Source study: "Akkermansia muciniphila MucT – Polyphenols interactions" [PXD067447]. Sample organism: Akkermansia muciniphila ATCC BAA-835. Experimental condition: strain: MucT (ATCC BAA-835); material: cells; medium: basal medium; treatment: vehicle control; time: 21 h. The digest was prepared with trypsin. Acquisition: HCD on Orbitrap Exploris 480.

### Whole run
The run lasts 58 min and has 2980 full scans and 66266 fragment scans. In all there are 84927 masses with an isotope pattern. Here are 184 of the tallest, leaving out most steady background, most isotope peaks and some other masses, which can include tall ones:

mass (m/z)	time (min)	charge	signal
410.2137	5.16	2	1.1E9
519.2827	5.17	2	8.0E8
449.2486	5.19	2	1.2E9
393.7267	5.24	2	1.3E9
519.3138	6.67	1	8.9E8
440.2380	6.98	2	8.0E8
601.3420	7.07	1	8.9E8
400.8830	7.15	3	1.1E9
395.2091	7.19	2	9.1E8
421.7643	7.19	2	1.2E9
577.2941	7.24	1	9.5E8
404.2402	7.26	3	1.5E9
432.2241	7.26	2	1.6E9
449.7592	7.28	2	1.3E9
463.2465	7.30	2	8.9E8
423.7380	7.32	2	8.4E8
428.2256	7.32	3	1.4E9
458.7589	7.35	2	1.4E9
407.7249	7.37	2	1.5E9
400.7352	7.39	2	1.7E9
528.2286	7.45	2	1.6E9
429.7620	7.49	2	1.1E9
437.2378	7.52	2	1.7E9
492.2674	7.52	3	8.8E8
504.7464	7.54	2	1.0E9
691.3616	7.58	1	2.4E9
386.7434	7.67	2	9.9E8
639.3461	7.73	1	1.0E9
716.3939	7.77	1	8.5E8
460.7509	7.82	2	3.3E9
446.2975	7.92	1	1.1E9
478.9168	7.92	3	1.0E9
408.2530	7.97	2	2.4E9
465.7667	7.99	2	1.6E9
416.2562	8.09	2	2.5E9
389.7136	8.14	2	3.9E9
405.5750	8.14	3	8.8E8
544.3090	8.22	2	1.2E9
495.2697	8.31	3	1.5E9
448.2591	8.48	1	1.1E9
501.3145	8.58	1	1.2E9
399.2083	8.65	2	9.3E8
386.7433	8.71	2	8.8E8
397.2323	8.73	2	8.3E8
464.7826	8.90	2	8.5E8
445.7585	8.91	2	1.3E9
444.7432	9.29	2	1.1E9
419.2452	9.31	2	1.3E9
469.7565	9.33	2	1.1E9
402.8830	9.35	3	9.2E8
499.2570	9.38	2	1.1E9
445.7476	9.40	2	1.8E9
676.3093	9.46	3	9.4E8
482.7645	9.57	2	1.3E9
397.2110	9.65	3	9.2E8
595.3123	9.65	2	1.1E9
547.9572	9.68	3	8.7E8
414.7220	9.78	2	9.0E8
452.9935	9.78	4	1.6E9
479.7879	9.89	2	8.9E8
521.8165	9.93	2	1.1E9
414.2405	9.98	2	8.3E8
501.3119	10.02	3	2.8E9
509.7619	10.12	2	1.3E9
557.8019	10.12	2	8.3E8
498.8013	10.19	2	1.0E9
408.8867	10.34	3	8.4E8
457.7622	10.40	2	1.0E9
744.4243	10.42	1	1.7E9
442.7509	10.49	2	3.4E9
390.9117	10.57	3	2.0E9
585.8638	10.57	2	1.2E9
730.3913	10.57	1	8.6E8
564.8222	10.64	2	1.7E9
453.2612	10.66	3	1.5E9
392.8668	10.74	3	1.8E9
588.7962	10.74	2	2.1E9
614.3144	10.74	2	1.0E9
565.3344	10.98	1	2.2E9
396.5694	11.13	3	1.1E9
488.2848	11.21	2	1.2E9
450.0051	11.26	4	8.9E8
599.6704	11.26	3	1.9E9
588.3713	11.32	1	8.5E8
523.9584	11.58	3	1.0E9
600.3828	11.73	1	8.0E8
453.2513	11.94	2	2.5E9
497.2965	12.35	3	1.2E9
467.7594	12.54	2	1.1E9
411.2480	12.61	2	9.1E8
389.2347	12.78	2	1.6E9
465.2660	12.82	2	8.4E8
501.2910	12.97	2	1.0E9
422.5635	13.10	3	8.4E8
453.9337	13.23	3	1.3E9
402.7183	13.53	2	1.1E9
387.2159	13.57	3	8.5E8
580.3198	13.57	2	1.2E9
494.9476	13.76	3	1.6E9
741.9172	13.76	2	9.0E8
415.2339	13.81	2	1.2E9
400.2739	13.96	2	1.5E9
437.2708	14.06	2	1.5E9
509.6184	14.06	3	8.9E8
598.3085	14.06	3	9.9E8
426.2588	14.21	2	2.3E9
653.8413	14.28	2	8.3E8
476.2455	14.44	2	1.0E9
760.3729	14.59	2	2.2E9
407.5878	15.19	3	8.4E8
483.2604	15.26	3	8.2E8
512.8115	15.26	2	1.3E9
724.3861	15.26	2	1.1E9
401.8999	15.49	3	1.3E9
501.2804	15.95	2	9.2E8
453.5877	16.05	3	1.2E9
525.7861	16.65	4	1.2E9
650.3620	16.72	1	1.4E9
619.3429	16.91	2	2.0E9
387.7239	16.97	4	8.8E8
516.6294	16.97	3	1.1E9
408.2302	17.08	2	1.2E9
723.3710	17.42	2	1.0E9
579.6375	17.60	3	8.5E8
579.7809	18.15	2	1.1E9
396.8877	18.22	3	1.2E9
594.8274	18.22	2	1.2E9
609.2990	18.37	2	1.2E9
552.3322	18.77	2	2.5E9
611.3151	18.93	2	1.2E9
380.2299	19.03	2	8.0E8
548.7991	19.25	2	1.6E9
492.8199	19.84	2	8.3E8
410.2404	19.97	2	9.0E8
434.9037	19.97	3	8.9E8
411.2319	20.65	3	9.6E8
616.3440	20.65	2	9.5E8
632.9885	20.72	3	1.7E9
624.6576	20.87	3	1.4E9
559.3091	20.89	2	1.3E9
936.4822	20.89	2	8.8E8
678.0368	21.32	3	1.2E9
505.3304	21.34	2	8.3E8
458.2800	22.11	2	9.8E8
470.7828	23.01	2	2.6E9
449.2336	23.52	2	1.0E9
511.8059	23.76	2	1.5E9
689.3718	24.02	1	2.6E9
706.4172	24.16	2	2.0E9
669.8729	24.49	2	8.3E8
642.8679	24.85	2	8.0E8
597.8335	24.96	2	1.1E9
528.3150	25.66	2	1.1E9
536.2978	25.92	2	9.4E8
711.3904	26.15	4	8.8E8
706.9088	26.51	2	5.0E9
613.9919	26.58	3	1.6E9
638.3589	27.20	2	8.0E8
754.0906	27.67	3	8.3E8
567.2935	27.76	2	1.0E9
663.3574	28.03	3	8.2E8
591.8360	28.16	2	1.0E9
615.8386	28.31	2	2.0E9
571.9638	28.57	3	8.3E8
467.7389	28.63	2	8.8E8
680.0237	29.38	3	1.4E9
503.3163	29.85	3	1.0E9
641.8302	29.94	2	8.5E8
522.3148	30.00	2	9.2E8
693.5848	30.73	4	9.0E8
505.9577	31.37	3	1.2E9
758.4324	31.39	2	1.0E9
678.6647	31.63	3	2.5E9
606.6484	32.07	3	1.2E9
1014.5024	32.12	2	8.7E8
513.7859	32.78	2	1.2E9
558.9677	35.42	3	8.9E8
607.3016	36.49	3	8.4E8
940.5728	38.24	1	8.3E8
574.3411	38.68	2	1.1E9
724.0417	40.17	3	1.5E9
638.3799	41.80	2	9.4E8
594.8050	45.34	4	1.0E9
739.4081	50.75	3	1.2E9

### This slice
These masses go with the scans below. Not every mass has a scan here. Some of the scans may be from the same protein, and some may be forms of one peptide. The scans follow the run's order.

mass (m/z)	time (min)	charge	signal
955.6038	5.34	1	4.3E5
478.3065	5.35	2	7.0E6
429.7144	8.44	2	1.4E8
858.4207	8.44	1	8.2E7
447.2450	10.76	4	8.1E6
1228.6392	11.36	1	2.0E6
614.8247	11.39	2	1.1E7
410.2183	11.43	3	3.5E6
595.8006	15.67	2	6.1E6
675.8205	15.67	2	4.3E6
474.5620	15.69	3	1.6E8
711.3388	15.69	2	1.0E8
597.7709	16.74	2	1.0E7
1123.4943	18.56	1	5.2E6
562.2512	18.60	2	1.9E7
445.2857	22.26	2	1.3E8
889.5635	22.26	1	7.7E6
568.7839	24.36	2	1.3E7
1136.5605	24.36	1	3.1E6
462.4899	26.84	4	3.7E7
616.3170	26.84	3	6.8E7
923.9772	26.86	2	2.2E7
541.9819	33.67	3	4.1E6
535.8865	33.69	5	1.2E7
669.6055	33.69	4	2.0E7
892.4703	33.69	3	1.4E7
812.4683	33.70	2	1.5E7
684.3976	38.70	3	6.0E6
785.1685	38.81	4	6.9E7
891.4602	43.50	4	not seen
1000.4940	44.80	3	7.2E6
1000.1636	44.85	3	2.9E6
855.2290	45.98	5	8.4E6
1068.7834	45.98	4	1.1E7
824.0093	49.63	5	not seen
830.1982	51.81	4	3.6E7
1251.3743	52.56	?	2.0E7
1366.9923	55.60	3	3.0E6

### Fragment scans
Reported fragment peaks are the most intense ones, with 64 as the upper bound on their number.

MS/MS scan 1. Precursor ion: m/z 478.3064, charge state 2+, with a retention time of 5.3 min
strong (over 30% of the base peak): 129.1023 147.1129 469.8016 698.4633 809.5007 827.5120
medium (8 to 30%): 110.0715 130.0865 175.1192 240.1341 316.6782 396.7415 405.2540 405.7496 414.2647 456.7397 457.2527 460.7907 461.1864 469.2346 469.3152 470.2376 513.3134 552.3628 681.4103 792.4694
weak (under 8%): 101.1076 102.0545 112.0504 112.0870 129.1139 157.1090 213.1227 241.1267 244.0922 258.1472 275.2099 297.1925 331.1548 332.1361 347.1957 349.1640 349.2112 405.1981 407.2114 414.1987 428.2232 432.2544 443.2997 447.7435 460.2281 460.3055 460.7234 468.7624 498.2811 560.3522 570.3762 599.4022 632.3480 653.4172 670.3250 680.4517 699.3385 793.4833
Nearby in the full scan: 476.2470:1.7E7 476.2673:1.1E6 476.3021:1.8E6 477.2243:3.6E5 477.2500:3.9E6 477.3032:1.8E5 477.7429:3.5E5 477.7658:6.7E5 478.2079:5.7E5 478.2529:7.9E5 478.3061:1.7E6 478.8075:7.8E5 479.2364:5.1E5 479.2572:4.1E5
Assigned peaks: a1+ (101.1076), imm(E) (102.0545), imm(R-NH3) (112.0870), y1-H2O+ (129.1023), imm(R) (129.1139), y1-NH3+ (130.0865), y1+ (147.1129), b2-H2O+ (240.1341), b2+ (258.1472), y2+ (275.2099), int. PAK (297.1925), b7-NH3++ (396.7415), b7++ (405.2540), y7-NH3++ (405.7496), y7++ (414.2647), y4+ (443.2997), p-NH3++ (469.8016), b4+ (513.3134), y5+ (599.4022), b6+ (681.4103), y6+ (698.4633), b7-NH3+ (792.4694), b7+ (809.5007), y7+ (827.5120)
Possible identities:
1. KEVRPAKK: 99%
From: Carboxyl transferase (Amuc_0201, B2UM96)

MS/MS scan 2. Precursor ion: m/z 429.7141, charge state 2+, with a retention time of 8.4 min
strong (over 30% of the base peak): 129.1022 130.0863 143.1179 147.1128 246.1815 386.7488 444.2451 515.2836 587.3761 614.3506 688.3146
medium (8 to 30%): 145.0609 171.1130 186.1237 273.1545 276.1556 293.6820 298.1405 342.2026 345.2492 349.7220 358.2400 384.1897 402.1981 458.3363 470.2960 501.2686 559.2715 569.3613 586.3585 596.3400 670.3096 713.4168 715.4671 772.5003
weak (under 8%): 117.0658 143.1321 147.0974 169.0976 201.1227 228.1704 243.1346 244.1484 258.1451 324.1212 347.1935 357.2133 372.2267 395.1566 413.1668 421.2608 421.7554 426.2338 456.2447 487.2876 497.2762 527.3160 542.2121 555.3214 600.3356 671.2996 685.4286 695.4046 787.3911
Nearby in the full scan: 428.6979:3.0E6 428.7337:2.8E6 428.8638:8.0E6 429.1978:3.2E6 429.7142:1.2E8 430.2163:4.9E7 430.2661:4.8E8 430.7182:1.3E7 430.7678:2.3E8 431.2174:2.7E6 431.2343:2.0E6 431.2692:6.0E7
Assigned peaks: y1-H2O+ (129.1022), y1-NH3+ (130.0863), a2+ (143.1179), y1+ (147.1128), int. PA (169.0976), b2+ (171.1130), y2-H2O+ (258.1451), y2+ (276.1556), int. PAE (298.1405), y3+ (347.1935), int. EDPA (413.1668), y4-H2O+ (426.2338), y4+ (444.2451), y5+ (559.2715), y6-H2O+ (670.3096), y6+ (688.3146), y7+ (787.3911)
Possible identities:
1. AVEDPAEK: 99%
From: Carboxyl transferase (Amuc_0201, B2UM96)
Probable second peptide in the scan: SGKEIVVK (2+), giving b2+ (145.0609), y2+ (246.1815), b3+ (273.1545), y3+ (345.2492), b4+ (402.1981), y4+ (458.3363), b5+ (515.2836), y5+ (587.3761), b6+ (614.3506), b7+ (713.4168), y6+ (715.4671)

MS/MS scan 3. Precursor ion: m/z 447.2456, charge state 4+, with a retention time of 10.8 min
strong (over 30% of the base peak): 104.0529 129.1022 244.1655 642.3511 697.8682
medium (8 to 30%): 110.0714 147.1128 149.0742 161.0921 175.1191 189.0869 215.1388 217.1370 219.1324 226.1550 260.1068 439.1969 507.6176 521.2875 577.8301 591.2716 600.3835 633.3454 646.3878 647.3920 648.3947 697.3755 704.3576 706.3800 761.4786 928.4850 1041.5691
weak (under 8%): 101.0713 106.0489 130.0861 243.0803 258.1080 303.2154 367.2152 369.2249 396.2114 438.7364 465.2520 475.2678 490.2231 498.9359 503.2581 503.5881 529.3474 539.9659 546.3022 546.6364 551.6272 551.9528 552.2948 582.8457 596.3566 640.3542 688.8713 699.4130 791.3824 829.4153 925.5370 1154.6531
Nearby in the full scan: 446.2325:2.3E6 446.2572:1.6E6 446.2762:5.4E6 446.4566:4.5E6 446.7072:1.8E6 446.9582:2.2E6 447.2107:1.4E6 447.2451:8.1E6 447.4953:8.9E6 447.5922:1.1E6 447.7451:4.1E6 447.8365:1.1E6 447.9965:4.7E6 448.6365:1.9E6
Assigned peaks: -
Possible identities: not identified

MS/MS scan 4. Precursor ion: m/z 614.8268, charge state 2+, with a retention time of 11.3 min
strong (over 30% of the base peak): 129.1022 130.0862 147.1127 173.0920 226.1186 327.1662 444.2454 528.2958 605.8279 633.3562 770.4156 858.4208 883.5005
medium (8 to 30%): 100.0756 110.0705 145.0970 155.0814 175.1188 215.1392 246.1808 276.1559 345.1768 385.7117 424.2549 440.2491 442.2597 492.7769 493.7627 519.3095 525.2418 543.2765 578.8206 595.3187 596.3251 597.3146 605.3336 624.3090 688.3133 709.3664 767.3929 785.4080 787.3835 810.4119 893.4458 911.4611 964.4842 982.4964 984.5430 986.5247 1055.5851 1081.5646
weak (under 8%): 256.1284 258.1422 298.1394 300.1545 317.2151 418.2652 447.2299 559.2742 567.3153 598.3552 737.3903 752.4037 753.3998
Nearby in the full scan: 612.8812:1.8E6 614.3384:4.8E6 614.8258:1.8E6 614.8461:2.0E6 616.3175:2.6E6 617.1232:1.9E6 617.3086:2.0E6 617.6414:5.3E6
Against scan 2, this peptide measures about 370.23 Da heavier. Recurring here: scan 2's y1+, y2+, y4+, y5+, y6+ and y7+.
Assigned peaks: y1-H2O+ (129.1022), y1-NH3+ (130.0862), y1+ (147.1127), a2+ (215.1392), y2-H2O+ (258.1422), y2+ (276.1559), int. PAE (298.1394), int. AVE (300.1545), b4-H2O+ (424.2549), b4+ (442.2597), y4+ (444.2454), y9++ (493.7627), y5+ (559.2742), p-H2O++ (605.8279), y6+ (688.3133), b7-H2O+ (767.3929), b7+ (785.4080), y7+ (787.3835), y8+ (858.4208), y9+ (986.5247)
Possible identities:
1. ELKAVEDPAEK: 99%
From: Carboxyl transferase (Amuc_0201, B2UM96)

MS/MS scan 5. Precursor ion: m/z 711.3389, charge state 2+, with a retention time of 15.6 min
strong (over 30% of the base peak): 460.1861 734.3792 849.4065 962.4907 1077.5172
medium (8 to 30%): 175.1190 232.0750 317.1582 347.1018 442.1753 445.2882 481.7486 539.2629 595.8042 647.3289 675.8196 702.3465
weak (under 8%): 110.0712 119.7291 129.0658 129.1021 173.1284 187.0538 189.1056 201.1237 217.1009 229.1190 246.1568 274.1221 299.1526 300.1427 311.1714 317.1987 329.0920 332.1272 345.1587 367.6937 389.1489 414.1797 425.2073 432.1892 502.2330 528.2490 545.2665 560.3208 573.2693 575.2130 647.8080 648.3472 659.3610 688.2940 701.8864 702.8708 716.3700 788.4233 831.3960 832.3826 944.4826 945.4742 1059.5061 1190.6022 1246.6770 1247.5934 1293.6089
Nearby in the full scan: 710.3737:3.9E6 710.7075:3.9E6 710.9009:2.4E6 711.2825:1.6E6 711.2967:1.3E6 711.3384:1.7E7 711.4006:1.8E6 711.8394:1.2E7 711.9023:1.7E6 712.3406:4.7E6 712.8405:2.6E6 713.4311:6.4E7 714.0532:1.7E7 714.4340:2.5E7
Assigned peaks: b2+ (129.0658), y1+ (175.1190), int. CL-CO (189.1056), int. LD-CO (201.1237), int. CL (217.1009), int. LD (229.1190), b3+ (232.0750), y2+ (246.1568), int. GCL (274.1221), int. CLD (332.1272), b4+ (345.1587), y7++ (367.6937), int. GCLD (389.1489), y8++ (425.2073), a5+ (432.1892), b5-H2O+ (442.1753), y4+ (445.2882), b5+ (460.1861), y9++ (481.7486), y10++ (539.2629), y5+ (560.3208), b6+ (573.2693), y11++ (595.8042), y13++ (675.8196), b7+ (688.2940), y7-H2O+ (716.3700), y7+ (734.3792), y8-H2O+ (831.3960), y8-NH3+ (832.3826), y8+ (849.4065), y9-H2O+ (944.4826), y9+ (962.4907), y10-H2O+ (1059.5061), y10+ (1077.5172), y11+ (1190.6022), y12+ (1293.6089)
Possible identities:
1. AGCLDIDSSDKAAR: 99%
From: Carboxyl transferase (Amuc_0201, B2UM96)

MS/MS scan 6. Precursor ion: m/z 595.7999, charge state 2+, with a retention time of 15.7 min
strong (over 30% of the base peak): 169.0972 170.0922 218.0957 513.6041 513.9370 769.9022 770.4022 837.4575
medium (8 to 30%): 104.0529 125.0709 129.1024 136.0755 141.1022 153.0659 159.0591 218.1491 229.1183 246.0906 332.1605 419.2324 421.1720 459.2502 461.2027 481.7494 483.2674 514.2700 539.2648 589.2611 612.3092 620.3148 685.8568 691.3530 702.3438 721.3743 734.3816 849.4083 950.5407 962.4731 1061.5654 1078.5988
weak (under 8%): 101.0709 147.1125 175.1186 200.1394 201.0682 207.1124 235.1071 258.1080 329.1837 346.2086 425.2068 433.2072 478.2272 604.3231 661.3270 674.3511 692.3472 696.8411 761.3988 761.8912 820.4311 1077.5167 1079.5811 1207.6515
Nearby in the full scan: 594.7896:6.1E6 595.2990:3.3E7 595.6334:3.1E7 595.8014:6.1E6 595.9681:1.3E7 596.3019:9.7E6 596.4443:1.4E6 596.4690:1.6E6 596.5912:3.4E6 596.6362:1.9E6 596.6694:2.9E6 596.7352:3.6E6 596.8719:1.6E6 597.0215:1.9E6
Compared with scan 5, this peptide measures about 231.08 Da lighter. The two peak together, so the shorter may have broken off the longer in the ion source. Shared peaks include scan 5's y1+, y7+, y8+, y8++, y9++, y10+ and y10++.
Assigned peaks: y1+ (175.1186), b2+ (229.1183), y8++ (425.2068), y9++ (481.7494), y10++ (539.2648), y7+ (734.3816), y8+ (849.4083), y10+ (1077.5167)
Possible identities:
1. LDIDSSDKAAR: 65%
2. anything else: 35%
From: Carboxyl transferase (Amuc_0201, B2UM96), if the peptide is right

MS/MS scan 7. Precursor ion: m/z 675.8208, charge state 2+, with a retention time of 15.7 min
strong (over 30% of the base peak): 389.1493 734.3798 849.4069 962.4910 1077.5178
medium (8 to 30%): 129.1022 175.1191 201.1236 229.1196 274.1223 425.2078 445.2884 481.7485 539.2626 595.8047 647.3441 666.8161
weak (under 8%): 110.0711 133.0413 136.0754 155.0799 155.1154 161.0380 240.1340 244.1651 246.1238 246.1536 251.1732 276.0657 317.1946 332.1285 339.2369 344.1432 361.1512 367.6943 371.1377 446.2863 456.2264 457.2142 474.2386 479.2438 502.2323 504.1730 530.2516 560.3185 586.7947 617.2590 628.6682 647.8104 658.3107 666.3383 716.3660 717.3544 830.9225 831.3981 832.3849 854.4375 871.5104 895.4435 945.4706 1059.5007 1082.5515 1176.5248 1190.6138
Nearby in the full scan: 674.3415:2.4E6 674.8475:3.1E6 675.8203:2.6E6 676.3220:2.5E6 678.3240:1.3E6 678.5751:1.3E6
Against scan 5, this peptide measures about 71.04 Da lighter. The two peak together, so the shorter may have broken off the longer in the ion source. Recurring here: that scan's y7++, y8+, y8++, y9+, y9++, y10+, y10++ and y11++. Shifted by that mass: that scan's b3+ to 161.0380 (b2+ here), b4+ to 274.1223 (b3+ here), b5+ to 389.1493 (b4+ here), b6+ to 502.2323 (b5+ here), b7+ to 617.2590 (b6+ here).
Assigned peaks: a2+ (133.0413), b2+ (161.0380), y1+ (175.1191), int. LD-CO (201.1236), int. LD (229.1196), a3+ (246.1238), y2+ (246.1536), b3+ (274.1223), y3+ (317.1946), int. CLD (332.1285), int. DID (344.1432), a4+ (361.1512), y7++ (367.6943), b4-H2O+ (371.1377), b4+ (389.1493), y8++ (425.2078), y4+ (445.2884), a5+ (474.2386), y9++ (481.7485), b5+ (502.2323), y10++ (539.2626), y5+ (560.3185), y11-H2O++ (586.7947), y11++ (595.8047), b6+ (617.2590), y6+ (647.3441), p-H2O++ (666.8161), y7-H2O+ (716.3660), y7-NH3+ (717.3544), y7+ (734.3798), y8-H2O+ (831.3981), y8-NH3+ (832.3849), y8+ (849.4069), y9-NH3+ (945.4706), y9+ (962.4910), y10-H2O+ (1059.5007), y10+ (1077.5178), b12+ (1176.5248)
Possible identities:
1. GCLDIDSSDKAAR: 99%
From: Carboxyl transferase (Amuc_0201, B2UM96)

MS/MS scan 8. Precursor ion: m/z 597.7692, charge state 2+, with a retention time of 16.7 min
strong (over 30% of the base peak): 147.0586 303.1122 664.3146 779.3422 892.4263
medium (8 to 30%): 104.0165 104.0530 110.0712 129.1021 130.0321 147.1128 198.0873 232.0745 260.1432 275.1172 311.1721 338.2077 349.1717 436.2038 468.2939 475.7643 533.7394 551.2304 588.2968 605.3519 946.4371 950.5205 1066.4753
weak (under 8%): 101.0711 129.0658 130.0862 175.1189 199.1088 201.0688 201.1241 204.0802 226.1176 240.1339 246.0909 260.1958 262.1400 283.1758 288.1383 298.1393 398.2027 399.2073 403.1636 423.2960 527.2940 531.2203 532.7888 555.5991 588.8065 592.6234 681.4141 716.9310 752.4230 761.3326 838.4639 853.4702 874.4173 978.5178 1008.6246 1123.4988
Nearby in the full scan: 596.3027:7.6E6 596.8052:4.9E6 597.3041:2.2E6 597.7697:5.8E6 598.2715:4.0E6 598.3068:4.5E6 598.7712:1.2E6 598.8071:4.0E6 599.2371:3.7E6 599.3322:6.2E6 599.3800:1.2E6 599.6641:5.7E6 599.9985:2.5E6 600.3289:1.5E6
Assigned peaks: a2+ (101.0711), b2+ (129.0658), y1-H2O+ (129.1021), y1-NH3+ (130.0862), y1+ (147.1128), int. GC[Propionamide]-CO (204.0802), int. GC[Propionamide] (232.0745), int. C[Propionamide]L-CO (260.1432), y2+ (262.1400), a3+ (275.1172), int. C[Propionamide]L (288.1383), b3+ (303.1122), y3+ (349.1717), int. C[Propionamide]LD (403.1636), y4+ (436.2038), b5+ (531.2203), y9++ (533.7394), y5+ (551.2304), y6+ (664.3146), y7-H2O+ (761.3326), y7+ (779.3422), y8-H2O+ (874.4173), y8+ (892.4263), y9+ (1066.4753), y10+ (1123.4988)
Possible identities:
1. AGC[Propionamide]LDIDSSDK: 90%
From: Carboxyl transferase (Amuc_0201, B2UM96)

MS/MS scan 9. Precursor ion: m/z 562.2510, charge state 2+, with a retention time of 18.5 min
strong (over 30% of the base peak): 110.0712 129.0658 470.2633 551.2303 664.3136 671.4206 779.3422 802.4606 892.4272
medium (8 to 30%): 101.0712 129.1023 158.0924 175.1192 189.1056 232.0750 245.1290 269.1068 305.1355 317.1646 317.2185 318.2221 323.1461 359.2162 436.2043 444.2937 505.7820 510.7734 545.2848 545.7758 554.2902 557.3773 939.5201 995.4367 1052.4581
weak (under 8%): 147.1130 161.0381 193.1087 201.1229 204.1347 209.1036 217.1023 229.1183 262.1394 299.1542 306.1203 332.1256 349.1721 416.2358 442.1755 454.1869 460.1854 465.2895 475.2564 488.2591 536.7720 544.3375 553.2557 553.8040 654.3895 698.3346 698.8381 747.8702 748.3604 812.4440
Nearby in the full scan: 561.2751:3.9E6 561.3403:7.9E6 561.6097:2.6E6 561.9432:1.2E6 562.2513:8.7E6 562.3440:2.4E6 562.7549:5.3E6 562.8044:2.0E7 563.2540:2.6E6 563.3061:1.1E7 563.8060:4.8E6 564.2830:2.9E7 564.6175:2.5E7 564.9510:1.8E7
Compared with scan 8, this peptide measures about 71.04 Da lighter. The peaks in common include that scan's y1+, y2+, y3+, y4+, y5+, y6+, y7+ and y8+. Shifted by that mass: that scan's b3+ to 232.0750, b5+ to 460.1854, y9+ to 995.4367, y10+ to 1052.4581.
Assigned peaks: a2+ (101.0712), b2+ (129.0658), y1-H2O+ (129.1023), y1+ (147.1130), b3+ (232.0750), y2+ (262.1394), int. CLD (332.1256), y3+ (349.1721), y4+ (436.2043), b5-H2O+ (442.1755), b5+ (460.1854), y5+ (551.2303), y6+ (664.3136), y7+ (779.3422), y8+ (892.4272), y9+ (995.4367), y10+ (1052.4581)
Possible identities:
1. AGCLDIDSSDK: 99%
From: Carboxyl transferase (Amuc_0201, B2UM96)
Probable second peptide in the scan: NAHMNIGVIR (2+), giving y1+ (175.1192), b3+ (323.1461), y4+ (444.2937), b4+ (454.1869), y5+ (557.3773), y6+ (671.4206), y7+ (802.4606), y8+ (939.5201)

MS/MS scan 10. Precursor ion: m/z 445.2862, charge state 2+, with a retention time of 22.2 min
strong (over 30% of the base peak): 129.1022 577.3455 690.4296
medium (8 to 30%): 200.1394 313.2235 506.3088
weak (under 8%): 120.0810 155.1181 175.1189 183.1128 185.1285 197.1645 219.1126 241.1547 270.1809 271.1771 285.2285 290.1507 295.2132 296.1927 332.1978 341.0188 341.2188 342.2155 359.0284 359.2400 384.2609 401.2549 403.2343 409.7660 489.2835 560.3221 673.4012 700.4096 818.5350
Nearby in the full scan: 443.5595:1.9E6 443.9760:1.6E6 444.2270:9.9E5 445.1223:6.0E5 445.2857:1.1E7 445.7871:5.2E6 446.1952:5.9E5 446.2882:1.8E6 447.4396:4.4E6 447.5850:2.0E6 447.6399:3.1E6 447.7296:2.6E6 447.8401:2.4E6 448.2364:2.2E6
Assigned peaks: imm(F) (120.0810), y1+ (175.1189), b2-NH3+ (183.1128), int. IA (185.1285), b2+ (200.1394), int. AF (219.1126), y2-NH3+ (271.1771), a3+ (285.2285), int. AFA (290.1507), b3-H2O+ (295.2132), b3+ (313.2235), int. IAF (332.1978), y3-NH3+ (342.2155), y3+ (359.2400), b4+ (384.2609), y7-NH3++ (401.2549), int. IAFA (403.2343), y7++ (409.7660), y4-NH3+ (489.2835), y4+ (506.3088), y5-NH3+ (560.3221), y5+ (577.3455), y6-NH3+ (673.4012), y6+ (690.4296)
Possible identities:
1. AKIAFALR: 99%
From: Carboxyl transferase (Amuc_0201, B2UM96)

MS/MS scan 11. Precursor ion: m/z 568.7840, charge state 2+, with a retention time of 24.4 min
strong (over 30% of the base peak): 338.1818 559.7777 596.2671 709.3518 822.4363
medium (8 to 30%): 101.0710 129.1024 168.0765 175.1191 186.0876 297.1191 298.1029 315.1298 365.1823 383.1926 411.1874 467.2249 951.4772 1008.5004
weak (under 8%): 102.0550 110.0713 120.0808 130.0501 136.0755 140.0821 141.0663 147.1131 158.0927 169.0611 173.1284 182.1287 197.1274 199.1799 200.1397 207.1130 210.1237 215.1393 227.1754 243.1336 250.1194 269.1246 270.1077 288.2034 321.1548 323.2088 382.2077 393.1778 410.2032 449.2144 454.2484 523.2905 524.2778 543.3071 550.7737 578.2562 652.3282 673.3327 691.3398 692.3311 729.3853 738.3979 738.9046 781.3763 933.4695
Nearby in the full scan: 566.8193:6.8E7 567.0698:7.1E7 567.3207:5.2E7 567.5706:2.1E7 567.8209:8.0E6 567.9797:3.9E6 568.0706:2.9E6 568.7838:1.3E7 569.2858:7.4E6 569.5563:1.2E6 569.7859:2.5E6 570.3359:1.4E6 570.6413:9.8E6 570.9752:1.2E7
Assigned peaks: a1+ (101.0710), imm(E) (102.0550), imm(Y) (136.0755), a2+ (158.0927), b2-H2O+ (168.0765), b2-NH3+ (169.0611), y1+ (175.1191), b2+ (186.0876), int. LL-CO (199.1799), int. EL-CO (215.1393), int. LL (227.1754), int. EL (243.1336), b3-H2O+ (297.1191), b3-NH3+ (298.1029), b3+ (315.1298), y2-NH3+ (321.1548), y2+ (338.1818), b4-H2O+ (410.2032), b4-NH3+ (411.1874), y3-H2O+ (449.2144), y3+ (467.2249), b5-H2O+ (523.2905), p-H2O++ (559.7777), y4-H2O+ (578.2562), y4+ (596.2671), b6-H2O+ (652.3282), y5-H2O+ (691.3398), y5-NH3+ (692.3311), y5+ (709.3518), b7-H2O+ (781.3763), y6+ (822.4363), y7-H2O+ (933.4695), y7+ (951.4772), y8+ (1008.5004)
Possible identities:
1. QGELLEEYR: 99%
From: Carboxyl transferase (Amuc_0201, B2UM96)

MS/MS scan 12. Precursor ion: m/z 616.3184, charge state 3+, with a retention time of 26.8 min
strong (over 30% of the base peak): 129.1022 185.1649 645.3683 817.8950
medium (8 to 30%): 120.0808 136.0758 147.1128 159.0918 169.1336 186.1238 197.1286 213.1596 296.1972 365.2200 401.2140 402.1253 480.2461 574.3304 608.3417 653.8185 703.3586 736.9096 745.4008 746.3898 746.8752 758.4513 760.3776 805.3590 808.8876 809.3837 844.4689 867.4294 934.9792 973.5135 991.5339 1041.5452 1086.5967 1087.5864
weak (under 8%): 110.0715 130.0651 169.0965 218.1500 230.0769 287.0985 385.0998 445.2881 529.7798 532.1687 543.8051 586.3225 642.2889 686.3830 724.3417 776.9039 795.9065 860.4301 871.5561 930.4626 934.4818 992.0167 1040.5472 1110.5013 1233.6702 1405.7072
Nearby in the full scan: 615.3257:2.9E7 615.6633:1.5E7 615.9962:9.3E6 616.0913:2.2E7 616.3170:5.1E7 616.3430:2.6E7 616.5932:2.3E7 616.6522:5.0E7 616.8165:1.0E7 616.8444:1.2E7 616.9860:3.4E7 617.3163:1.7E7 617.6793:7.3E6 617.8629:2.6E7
Assigned peaks: imm(H) (110.0715), imm(F) (120.0808), y1-H2O+ (129.1022), y1+ (147.1128), a2+ (185.1649), b2+ (213.1596), y2+ (218.1500), int. DN (230.0769), int. DNG (287.0985), y3+ (365.2200), int. DNGD (402.1253), y4+ (480.2461), y9++ (543.8051), y5+ (608.3417), y12++ (703.3586), y6+ (745.4008), y13++ (760.3776), y14-H2O++ (808.8876), y14-NH3++ (809.3837), y14++ (817.8950), y7+ (844.4689), y15++ (867.4294), y8+ (973.5135), y9+ (1086.5967), y10+ (1233.6702), y12+ (1405.7072)
Possible identities:
1. LVDNGDFLEVHKDFAK: 99%
From: Carboxyl transferase (Amuc_0201, B2UM96)
Probable second peptide in the scan: GKPVVLAASTHDGEEVLIAEAARK (4+), giving b2+ (186.1238), y4+ (445.2881), y5+ (574.3304), y6+ (645.3683), y7+ (758.4513)

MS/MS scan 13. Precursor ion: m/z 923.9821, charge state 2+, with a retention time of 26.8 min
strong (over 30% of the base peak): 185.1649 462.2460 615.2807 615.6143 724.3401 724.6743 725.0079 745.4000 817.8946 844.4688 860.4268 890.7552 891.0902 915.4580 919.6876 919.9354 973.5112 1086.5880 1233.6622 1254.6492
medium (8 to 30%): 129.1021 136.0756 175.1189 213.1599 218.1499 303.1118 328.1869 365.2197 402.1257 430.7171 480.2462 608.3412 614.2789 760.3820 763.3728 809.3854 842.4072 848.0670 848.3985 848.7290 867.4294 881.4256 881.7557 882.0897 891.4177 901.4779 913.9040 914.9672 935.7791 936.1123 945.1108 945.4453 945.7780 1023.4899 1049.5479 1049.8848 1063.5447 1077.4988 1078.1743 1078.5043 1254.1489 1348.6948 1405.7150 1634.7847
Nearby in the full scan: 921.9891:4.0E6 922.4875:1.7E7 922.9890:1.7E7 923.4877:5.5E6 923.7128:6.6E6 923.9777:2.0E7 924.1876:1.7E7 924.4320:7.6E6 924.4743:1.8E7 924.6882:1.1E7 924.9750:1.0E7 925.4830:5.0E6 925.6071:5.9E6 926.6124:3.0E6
The same neutral mass as scan 12, in a different charge state and at about the same time. Shared peaks include scan 12's y7+, y8+, y9+, y10+, y12+, y13++, y14++ and y15++.
Assigned peaks: y1-H2O+ (129.1021), a2+ (185.1649), b2+ (213.1599), y2+ (218.1499), b3+ (328.1869), y3+ (365.2197), int. DNGD (402.1257), y4+ (480.2462), y5+ (608.3412), b6+ (614.2789), y6+ (745.4000), y13++ (760.3820), y14-NH3++ (809.3854), y14++ (817.8946), b15-NH3++ (842.4072), y7+ (844.4688), y15++ (867.4294), p-H2O++ (914.9672), p-NH3++ (915.4580), y8+ (973.5112), y9+ (1086.5880), y10+ (1233.6622), y11+ (1348.6948), y12+ (1405.7150), y14+ (1634.7847)
Possible identities:
1. LVDNGDFLEVHKDFAK: 90%
From: Carboxyl transferase (Amuc_0201, B2UM96)
Probable second peptide in the scan: ARDMSRPTHYERNNDIVDLGSNQYPSVDWTR (4+), giving y1+ (175.1189), y3+ (462.2460), y6+ (763.3728), y7+ (860.4268), y8+ (1023.4899)

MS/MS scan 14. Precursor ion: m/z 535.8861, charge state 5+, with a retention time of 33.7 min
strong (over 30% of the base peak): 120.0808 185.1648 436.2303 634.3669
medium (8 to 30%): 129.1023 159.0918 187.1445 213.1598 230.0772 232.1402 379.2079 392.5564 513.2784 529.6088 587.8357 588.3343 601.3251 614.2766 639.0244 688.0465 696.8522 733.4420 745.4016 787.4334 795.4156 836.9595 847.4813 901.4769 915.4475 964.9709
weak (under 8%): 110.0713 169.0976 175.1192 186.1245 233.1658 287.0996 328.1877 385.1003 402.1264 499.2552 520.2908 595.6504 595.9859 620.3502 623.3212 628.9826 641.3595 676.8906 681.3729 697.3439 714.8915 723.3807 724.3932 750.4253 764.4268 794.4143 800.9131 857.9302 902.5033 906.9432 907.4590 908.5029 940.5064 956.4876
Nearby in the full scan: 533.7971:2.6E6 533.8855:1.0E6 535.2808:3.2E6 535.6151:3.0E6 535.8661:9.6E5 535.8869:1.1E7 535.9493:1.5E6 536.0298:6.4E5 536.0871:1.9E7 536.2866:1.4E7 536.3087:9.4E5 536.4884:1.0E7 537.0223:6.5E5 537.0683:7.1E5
Relative to scan 13, this peptide measures about 828.44 Da heavier. Recurring here: that scan's b2+, b3+ and b6+.
Assigned peaks: imm(H) (110.0713), imm(F) (120.0808), y1+ (175.1192), a2+ (185.1648), b2+ (213.1598), int. DN (230.0772), y2+ (232.1402), int. DNG (287.0996), b3+ (328.1877), y3+ (379.2079), int. DNGD (402.1264), y4+ (436.2303), b5+ (499.2552), y16+++ (601.3251), b6+ (614.2766), y6+ (634.3669), y17+++ (639.0244), y18+++ (688.0465), y7+ (733.4420), y20+++ (745.4016), y14++ (787.4334), y15++ (836.9595), y8+ (847.4813), y16++ (901.4769)
Possible identities:
1. LVDNGDFLEVHKDFAKNVVVGFGR: 99%
From: Carboxyl transferase (Amuc_0201, B2UM96)

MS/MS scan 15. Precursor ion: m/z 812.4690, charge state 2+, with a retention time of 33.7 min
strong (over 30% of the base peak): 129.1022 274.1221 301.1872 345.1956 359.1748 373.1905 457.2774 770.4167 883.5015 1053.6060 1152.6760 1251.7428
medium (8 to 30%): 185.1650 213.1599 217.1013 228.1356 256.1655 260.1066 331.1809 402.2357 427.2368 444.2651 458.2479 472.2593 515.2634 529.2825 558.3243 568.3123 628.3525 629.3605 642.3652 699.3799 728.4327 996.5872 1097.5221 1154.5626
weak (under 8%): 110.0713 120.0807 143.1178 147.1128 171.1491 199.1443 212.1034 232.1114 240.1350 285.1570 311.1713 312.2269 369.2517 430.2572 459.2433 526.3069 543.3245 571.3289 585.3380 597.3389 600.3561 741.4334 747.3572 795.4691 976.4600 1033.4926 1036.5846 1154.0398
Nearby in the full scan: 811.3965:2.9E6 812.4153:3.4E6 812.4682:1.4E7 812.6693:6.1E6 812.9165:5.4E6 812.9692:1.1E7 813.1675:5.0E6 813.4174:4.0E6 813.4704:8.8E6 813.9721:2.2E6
Assigned peaks: y1-H2O+ (129.1022), y1+ (147.1128), int. VV-CO (171.1491), int. VV (199.1443), int. PN (212.1034), b2+ (217.1013), int. GVV (256.1655), int. CGV (260.1066), b3+ (274.1221), int. PNV (311.1713), a4+ (345.1956), int. CGVV (359.1748), int. VVGI (369.2517), b4+ (373.1905), a5+ (444.2651), y4+ (457.2774), b5+ (472.2593), y5-NH3+ (568.3123), b6+ (571.3289), y5+ (585.3380), a7+ (600.3561), b7+ (628.3525), y6+ (699.3799), b8+ (741.4334), y7+ (770.4167), y8+ (883.5015), y9+ (996.5872), y10-NH3+ (1036.5846), y10+ (1053.6060), y11+ (1152.6760), y12+ (1251.7428)
Possible identities:
1. ICGVVVGIIANQPNVK: 99%
From: Carboxyl transferase (Amuc_0201, B2UM96)
Probable second peptide in the scan: LVVQGITGSAGAFHAKNCMDFGTNVVAGVTPGK (4+), giving b2+ (213.1599), y3+ (301.1872), b3+ (312.2269), y4+ (402.2357), y6+ (558.3243), y7+ (629.3605), y8+ (728.4327)

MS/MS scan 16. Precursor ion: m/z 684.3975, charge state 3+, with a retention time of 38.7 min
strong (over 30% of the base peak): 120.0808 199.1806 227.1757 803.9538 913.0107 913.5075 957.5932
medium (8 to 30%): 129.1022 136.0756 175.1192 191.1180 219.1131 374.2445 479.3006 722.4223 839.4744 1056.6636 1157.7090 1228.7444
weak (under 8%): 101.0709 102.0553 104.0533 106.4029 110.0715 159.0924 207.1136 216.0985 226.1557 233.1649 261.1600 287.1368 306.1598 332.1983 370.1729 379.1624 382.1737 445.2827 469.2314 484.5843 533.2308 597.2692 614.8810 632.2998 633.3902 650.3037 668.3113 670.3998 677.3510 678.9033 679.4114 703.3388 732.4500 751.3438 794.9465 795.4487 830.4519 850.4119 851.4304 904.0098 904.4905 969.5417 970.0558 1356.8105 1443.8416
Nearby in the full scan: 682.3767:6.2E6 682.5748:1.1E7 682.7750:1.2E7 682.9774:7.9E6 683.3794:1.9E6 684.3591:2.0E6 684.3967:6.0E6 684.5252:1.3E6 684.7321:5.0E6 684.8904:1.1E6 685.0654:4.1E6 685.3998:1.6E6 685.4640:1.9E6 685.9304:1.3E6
Assigned peaks: imm(Q) (101.0709), imm(M) (104.0533), imm(F) (120.0808), imm(Y) (136.0756), y1+ (175.1192), int. FA-CO (191.1180), a2+ (199.1806), int. SQ (216.0985), int. FA (219.1131), int. PK (226.1557), b2+ (227.1757), int. IF-CO (233.1649), int. IF (261.1600), int. SQA (287.1368), y2+ (306.1598), int. IFA (332.1983), b3+ (374.2445), int. YSQ (379.1624), int. FAY (382.1737), b4+ (445.2827), y8++ (479.3006), y11++ (614.8810), y12-NH3++ (670.3998), y12++ (678.9033), y13++ (722.4223), y6+ (732.4500), y14-H2O++ (794.9465), y14-NH3++ (795.4487), y14++ (803.9538), y15++ (839.4744), y16-H2O++ (904.0098), y16-NH3++ (904.4905), y16++ (913.0107), y16++ iso1 (913.5075), y8+ (957.5932), y17++ (969.5417), y9+ (1056.6636), y10+ (1157.7090), y11+ (1228.7444), y12+ (1356.8105), y13+ (1443.8416)
Possible identities:
1. LIFAYSQATVPKVTLIMR: 99%
From: Carboxyl transferase (Amuc_0201, B2UM96)

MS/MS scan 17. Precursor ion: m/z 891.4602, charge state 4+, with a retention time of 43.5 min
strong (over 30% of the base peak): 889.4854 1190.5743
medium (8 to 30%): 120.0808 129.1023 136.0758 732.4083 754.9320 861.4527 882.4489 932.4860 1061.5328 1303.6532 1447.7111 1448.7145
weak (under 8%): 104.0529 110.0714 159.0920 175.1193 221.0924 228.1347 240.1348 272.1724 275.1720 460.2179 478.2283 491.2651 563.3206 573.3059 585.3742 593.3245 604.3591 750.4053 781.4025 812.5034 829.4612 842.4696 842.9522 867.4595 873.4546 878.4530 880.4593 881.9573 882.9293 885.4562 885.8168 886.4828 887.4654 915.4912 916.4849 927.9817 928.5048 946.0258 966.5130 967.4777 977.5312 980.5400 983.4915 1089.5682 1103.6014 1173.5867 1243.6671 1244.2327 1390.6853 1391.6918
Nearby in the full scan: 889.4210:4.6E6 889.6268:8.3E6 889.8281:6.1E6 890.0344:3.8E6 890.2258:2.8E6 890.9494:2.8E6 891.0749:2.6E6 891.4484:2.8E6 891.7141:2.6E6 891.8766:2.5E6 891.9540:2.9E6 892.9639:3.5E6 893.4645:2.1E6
Assigned peaks: imm(M) (104.0529), y1+ (175.1193), b2+ (228.1347), y5+ (585.3742), y16+++ (593.3245), b7-NH3+ (750.4053), y13++ (754.9320), y7+ (812.5034), y16++ (889.4854), y17++ (946.0258), y20++ (1103.6014)
Possible identities:
1. LNTPLDLSADEGMSDLIPGDNRTPLDVQPIISR: 90%
From: Carboxyl transferase (Amuc_0201, B2UM96)

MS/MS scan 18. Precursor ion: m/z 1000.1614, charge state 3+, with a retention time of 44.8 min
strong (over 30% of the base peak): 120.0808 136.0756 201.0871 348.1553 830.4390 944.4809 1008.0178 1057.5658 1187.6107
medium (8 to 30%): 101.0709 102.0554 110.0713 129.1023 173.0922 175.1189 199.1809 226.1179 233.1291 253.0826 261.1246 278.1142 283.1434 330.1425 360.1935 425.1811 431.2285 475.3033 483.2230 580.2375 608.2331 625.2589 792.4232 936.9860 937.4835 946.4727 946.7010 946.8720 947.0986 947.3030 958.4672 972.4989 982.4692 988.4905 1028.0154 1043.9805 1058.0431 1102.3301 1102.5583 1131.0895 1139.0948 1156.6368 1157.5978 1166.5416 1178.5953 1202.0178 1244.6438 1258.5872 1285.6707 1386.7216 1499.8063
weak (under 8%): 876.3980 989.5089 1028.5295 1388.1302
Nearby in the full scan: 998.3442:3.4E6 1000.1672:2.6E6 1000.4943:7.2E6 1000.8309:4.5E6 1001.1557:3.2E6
Assigned peaks: imm(Q) (101.0709), a1+ (102.0554), imm(F) (120.0808), y1-H2O+ (129.1023), imm(Y) (136.0756), a2+ (173.0922), b2+ (201.0871), int. PY-CO (233.1291), int. PY (261.1246), int. YN (278.1142), b3-H2O+ (330.1425), b3+ (348.1553), int. PYV (360.1935), int. FYN (425.1811), int. PYVA (431.2285), y4+ (475.3033), b5-NH3+ (608.2331), b5+ (625.2589), y7+ (830.4390), y17++ (936.9860), y17++ iso1 (937.4835), y8+ (944.4809), y18++ (972.4989), y19++ (1008.0178), y9+ (1057.5658), y21++ (1139.0948), y10+ (1156.6368), y22-H2O++ (1178.5953), y22++ (1187.6107), y23++ (1244.6438), y11+ (1285.6707), y12+ (1386.7216), y13+ (1499.8063)
Possible identities:
1. EAFYNPYVAAGMGQITEVINPEETRAK: 99%
From: Carboxyl transferase (Amuc_0201, B2UM96)

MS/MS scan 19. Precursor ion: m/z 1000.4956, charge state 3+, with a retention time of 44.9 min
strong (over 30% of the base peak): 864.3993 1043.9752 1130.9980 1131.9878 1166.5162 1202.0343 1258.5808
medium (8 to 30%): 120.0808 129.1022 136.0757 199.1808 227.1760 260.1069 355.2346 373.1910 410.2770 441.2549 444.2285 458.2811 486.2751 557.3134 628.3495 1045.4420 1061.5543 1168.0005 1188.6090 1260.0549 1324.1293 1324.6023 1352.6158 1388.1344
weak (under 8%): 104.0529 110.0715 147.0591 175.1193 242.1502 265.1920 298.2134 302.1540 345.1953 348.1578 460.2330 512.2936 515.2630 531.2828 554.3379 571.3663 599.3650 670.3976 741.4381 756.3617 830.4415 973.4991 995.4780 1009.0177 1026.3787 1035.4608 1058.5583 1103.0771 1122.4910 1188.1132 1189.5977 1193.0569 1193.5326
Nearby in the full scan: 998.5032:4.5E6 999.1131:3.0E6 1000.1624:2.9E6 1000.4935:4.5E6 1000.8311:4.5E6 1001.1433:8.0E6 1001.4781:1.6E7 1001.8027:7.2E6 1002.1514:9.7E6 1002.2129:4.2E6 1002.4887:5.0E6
Assigned peaks: imm(M) (104.0529), imm(F) (120.0808), y1-H2O+ (129.1022), imm(Y) (136.0757), b3+ (348.1578), y4-NH3+ (458.2811), y7+ (830.4415), b11-NH3+ (1166.5162)
Possible identities:
1. EAFYNPYVAAGMGQITEVINPEETRAK via the M+1 peak: 20%
2. EAFYNPYVAAGMGQITEVIN[Deamidated]PEETRAK: 10%
3. anything else: 70%
Either deamidation, or the instrument picked a heavier isotope.
From: Carboxyl transferase (Amuc_0201, B2UM96), if the peptide is right

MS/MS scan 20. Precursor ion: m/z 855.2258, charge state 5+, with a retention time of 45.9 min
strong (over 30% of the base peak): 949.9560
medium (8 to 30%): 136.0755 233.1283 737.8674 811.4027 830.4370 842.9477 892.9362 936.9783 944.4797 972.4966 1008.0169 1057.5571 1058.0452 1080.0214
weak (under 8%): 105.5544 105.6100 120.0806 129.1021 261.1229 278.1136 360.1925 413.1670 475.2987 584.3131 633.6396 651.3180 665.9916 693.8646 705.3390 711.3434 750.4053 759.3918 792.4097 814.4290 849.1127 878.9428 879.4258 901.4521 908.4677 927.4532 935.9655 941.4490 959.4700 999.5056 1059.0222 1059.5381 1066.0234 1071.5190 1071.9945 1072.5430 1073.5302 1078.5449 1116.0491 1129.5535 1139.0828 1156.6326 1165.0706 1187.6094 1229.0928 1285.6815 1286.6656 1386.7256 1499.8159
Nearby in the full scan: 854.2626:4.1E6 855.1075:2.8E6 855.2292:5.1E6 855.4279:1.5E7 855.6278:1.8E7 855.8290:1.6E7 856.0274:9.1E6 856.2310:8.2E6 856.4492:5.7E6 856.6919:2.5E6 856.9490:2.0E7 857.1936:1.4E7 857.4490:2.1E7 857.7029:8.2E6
Against scan 18, this peptide measures about 1273.63 Da heavier. The peaks in common include scan 18's y11+, y12+, y13+, y17++, y18++, y19++, y21++ and y22++.
Assigned peaks: imm(F) (120.0806), y1-H2O+ (129.1021), imm(Y) (136.0755), int. PY-CO (233.1283), int. PY (261.1229), int. YN (278.1136), int. PYV (360.1925), y4+ (475.2987), b5+ (584.3131), b15+++ (633.6396), b16+++ (665.9916), y12++ (693.8646), b12++ (737.8674), y13++ (750.4053), b13++ (811.4027), y14++ (814.4290), y7+ (830.4370), y15++ (842.9477), b14++ (892.9362), y16++ (908.4677), y8-NH3+ (927.4532), y17++ (936.9783), b15-NH3++ (941.4490), y8+ (944.4797), b15++ (949.9560), y18++ (972.4966), y19-NH3++ (999.5056), y19++ (1008.0169), y9+ (1057.5571), b17++ (1080.0214), b18++ (1129.5535), y21++ (1139.0828), y10+ (1156.6326), b19++ (1165.0706), y22++ (1187.6094), b21++ (1229.0928), y11+ (1285.6815), y12+ (1386.7256), y13+ (1499.8159)
Possible identities:
1. RQGELLEEYREAFYNPYVAAGMGQITEVINPEETRAK: 99%
From: Carboxyl transferase (Amuc_0201, B2UM96)

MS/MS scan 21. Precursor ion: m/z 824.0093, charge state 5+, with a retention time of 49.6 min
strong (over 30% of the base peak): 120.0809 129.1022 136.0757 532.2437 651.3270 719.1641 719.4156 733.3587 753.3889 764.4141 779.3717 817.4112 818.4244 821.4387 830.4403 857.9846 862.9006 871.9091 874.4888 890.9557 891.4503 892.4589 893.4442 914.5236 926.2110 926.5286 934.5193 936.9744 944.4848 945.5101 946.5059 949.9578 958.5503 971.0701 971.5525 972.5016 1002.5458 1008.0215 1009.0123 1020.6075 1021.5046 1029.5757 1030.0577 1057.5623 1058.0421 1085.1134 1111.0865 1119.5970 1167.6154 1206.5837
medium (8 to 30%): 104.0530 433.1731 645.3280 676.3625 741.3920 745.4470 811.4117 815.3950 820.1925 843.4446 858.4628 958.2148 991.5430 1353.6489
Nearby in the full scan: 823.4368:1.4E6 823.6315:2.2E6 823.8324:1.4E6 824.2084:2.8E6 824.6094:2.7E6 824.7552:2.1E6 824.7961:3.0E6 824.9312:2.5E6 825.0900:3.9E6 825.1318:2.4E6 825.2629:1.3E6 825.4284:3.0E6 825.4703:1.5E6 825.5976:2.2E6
Against scan 20, the neutral mass is about 156.08 Da lighter. Shared peaks include that scan's y7+, y8+, y9+, y17++, y18++ and y19++. Shifted by that mass, divided by the ion's charge: that scan's b13++ to 733.3587 (b12++ here), b15++ to 871.9091 (b14++ here).
Assigned peaks: imm(M) (104.0530), imm(F) (120.0809), y1-H2O+ (129.1022), imm(Y) (136.0757), b12++ (733.3587), y7+ (830.4403), b14-H2O++ (862.9006), b14++ (871.9091), y17++ (936.9744), y8+ (944.4848), y18++ (972.5016), y19++ (1008.0215), y9+ (1057.5623)
Possible identities:
1. QGELLEEYREAFYNPYVAAGMGQITEVINPEETRAK: 60%
2. anything else: 40%
From: Carboxyl transferase (Amuc_0201, B2UM96), if the peptide is right
Probable second peptide in the scan: ATMEVILATKIEGLGAEADLVTVK (3+), giving b5+ (532.2437), b6+ (645.3280), y7+ (745.4470), y8+ (874.4888), y10+ (1002.5458)

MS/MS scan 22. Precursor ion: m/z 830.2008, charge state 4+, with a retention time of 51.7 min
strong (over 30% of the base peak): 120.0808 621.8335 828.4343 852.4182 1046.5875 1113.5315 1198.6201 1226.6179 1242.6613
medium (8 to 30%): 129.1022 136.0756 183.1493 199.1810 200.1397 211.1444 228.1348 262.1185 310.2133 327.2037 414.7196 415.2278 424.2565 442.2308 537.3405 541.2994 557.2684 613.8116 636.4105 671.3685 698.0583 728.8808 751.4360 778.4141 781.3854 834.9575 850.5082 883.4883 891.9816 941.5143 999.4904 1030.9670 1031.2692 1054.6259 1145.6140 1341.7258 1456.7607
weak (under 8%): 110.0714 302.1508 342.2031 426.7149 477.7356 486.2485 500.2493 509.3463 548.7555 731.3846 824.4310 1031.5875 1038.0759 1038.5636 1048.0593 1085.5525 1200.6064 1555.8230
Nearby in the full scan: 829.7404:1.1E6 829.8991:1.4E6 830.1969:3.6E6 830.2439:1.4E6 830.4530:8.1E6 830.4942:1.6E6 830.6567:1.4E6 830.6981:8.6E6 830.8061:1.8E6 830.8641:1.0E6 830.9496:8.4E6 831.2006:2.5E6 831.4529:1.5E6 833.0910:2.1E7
Assigned peaks: imm(F) (120.0808), int. IP-CO (183.1493), int. NI-CO (200.1397), int. IP (211.1444), int. NI (228.1348), int. FN (262.1185), int. PGF (302.1508), int. PLV (310.2133), int. LVN (327.2037), y7++ (414.7196), int. PLVN (424.2565), b7++ (426.7149), int. NLVD (442.2308), b8++ (500.2493), int. PLVNL (537.3405), b9-NH3++ (548.7555), b9++ (557.2684), b10++ (613.8116), y11++ (621.8335), int. PLVNLV (636.4105), y12++ (671.3685), y19+++ (698.0583), y13++ (728.8808), y6+ (731.3846), y14++ (778.4141), b6+ (781.3854), a7+ (824.4310), y7+ (828.4343), y15++ (834.9575), b7+ (852.4182), y16++ (891.9816), y8+ (941.5143), b8+ (999.4904), y19-NH3++ (1038.0759), b18++ (1038.5636), y19++ (1046.5875), b9+ (1113.5315), y10+ (1145.6140), a10+ (1198.6201), b10+ (1226.6179), y11+ (1242.6613), y12+ (1341.7258), y13+ (1456.7607), y14+ (1555.8230)
Possible identities:
1. FIRFCNAFNIPLVNLVDVPGFLPGKNQER: 99%
From: Carboxyl transferase (Amuc_0201, B2UM96)

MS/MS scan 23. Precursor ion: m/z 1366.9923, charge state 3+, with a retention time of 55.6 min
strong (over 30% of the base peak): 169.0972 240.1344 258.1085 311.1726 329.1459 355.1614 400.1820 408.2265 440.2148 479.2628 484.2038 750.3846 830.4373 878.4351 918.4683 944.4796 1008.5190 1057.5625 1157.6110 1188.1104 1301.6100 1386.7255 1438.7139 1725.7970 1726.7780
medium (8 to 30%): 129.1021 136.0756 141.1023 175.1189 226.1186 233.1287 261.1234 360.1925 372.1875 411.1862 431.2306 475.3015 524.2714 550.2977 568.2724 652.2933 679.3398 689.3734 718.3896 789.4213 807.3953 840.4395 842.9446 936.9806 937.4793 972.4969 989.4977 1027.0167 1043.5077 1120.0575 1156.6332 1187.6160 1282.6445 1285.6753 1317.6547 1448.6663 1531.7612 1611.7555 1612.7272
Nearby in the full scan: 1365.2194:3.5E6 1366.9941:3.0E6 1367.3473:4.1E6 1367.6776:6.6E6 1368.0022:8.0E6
Compared with scan 20, the neutral mass is about 173.14 Da lighter. The peaks in common include that scan's y9+, y10+, y11+, y12+, y15++, y17++, y18++ and y22++. Moved by the same mass: scan 20's b5+ to 411.1862 (b4+ here).
Assigned peaks: y1-H2O+ (129.1021), imm(Y) (136.0756), int. PYV (360.1925), b4+ (411.1862), int. PYVA (431.2306), y4+ (475.3015), b5+ (524.2714), y7+ (830.4373), y15++ (842.9446), y17++ (936.9806), y17++ iso1 (937.4793), y8+ (944.4796), y18++ (972.4969), y9+ (1057.5625), y10+ (1156.6332), y22++ (1187.6160), y22++ iso1 (1188.1104), y11+ (1285.6753), b11+ (1301.6100), y24-NH3++ (1317.6547), y12+ (1386.7255), b12+ (1448.6663), b13+ (1611.7555), b14+ (1725.7970)
Possible identities:
1. [Gln->pyro-Glu]-QGELLEEYREAFYNPYVAAGMGQITEVINPEETRAK: 90%
From: Carboxyl transferase (Amuc_0201, B2UM96)

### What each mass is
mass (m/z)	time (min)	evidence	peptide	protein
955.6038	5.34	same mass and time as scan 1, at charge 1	KEVRPAKK	Carboxyl transferase (B2UM96)
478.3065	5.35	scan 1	KEVRPAKK	Carboxyl transferase (B2UM96)
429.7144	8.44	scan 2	AVEDPAEK	Carboxyl transferase (B2UM96)
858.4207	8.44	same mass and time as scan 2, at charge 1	AVEDPAEK	Carboxyl transferase (B2UM96)
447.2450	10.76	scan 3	no label	-
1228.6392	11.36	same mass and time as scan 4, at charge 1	ELKAVEDPAEK	Carboxyl transferase (B2UM96)
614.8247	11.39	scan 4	ELKAVEDPAEK	Carboxyl transferase (B2UM96)
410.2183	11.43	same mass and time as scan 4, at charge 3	ELKAVEDPAEK	Carboxyl transferase (B2UM96)
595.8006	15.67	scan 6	LDIDSSDKAAR (uncertain)	Carboxyl transferase (B2UM96), if the peptide is right
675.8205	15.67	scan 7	GCLDIDSSDKAAR	Carboxyl transferase (B2UM96)
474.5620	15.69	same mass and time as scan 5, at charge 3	AGCLDIDSSDKAAR	Carboxyl transferase (B2UM96)
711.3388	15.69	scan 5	AGCLDIDSSDKAAR	Carboxyl transferase (B2UM96)
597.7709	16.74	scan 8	AGC[Propionamide]LDIDSSDK	Carboxyl transferase (B2UM96)
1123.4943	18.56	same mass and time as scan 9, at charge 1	AGCLDIDSSDK	Carboxyl transferase (B2UM96)
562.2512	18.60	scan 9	AGCLDIDSSDK	Carboxyl transferase (B2UM96)
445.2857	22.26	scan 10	AKIAFALR	Carboxyl transferase (B2UM96)
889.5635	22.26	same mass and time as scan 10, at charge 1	AKIAFALR	Carboxyl transferase (B2UM96)
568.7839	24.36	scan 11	QGELLEEYR	Carboxyl transferase (B2UM96)
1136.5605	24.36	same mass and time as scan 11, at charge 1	QGELLEEYR	Carboxyl transferase (B2UM96)
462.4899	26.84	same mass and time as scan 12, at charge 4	LVDNGDFLEVHKDFAK	Carboxyl transferase (B2UM96)
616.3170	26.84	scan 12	LVDNGDFLEVHKDFAK	Carboxyl transferase (B2UM96)
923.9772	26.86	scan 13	LVDNGDFLEVHKDFAK	Carboxyl transferase (B2UM96)
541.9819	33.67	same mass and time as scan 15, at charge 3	ICGVVVGIIANQPNVK	Carboxyl transferase (B2UM96)
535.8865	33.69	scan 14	LVDNGDFLEVHKDFAKNVVVGFGR	Carboxyl transferase (B2UM96)
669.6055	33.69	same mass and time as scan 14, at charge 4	LVDNGDFLEVHKDFAKNVVVGFGR	Carboxyl transferase (B2UM96)
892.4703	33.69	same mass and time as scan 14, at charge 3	LVDNGDFLEVHKDFAKNVVVGFGR	Carboxyl transferase (B2UM96)
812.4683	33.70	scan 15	ICGVVVGIIANQPNVK	Carboxyl transferase (B2UM96)
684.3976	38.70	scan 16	LIFAYSQATVPKVTLIMR	Carboxyl transferase (B2UM96)
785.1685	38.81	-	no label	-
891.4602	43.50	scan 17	LNTPLDLSADEGMSDLIPGDNRTPLDVQPIISR	Carboxyl transferase (B2UM96)
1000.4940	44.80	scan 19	EAFYNPYVAAGMGQITEVINPEETRAK via the M+1 peak (only a guess)	Carboxyl transferase (B2UM96), if the peptide is right
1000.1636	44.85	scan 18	EAFYNPYVAAGMGQITEVINPEETRAK	Carboxyl transferase (B2UM96)
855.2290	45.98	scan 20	RQGELLEEYREAFYNPYVAAGMGQITEVINPEETRAK	Carboxyl transferase (B2UM96)
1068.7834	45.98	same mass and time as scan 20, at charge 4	RQGELLEEYREAFYNPYVAAGMGQITEVINPEETRAK	Carboxyl transferase (B2UM96)
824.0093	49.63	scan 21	QGELLEEYREAFYNPYVAAGMGQITEVINPEETRAK (uncertain)	Carboxyl transferase (B2UM96), if the peptide is right
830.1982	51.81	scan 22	FIRFCNAFNIPLVNLVDVPGFLPGKNQER	Carboxyl transferase (B2UM96)
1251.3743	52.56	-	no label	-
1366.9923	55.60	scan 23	[Gln->pyro-Glu]-QGELLEEYREAFYNPYVAAGMGQITEVINPEETRAK	Carboxyl transferase (B2UM96)

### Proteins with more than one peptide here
- Scans 1, 2, 4, 5, 7, 8, 9, 10, 11, 12, 13, 14, 15, 16, 17, 18, 20, 22 and 23: 17 peptides of Carboxyl transferase (Amuc_0201, B2UM96). These scans cover residues 261-376, 386-403, 447-457, 460-502 and 508-515 of its 521 residues. Scans 6, 19 and 21 may belong here too.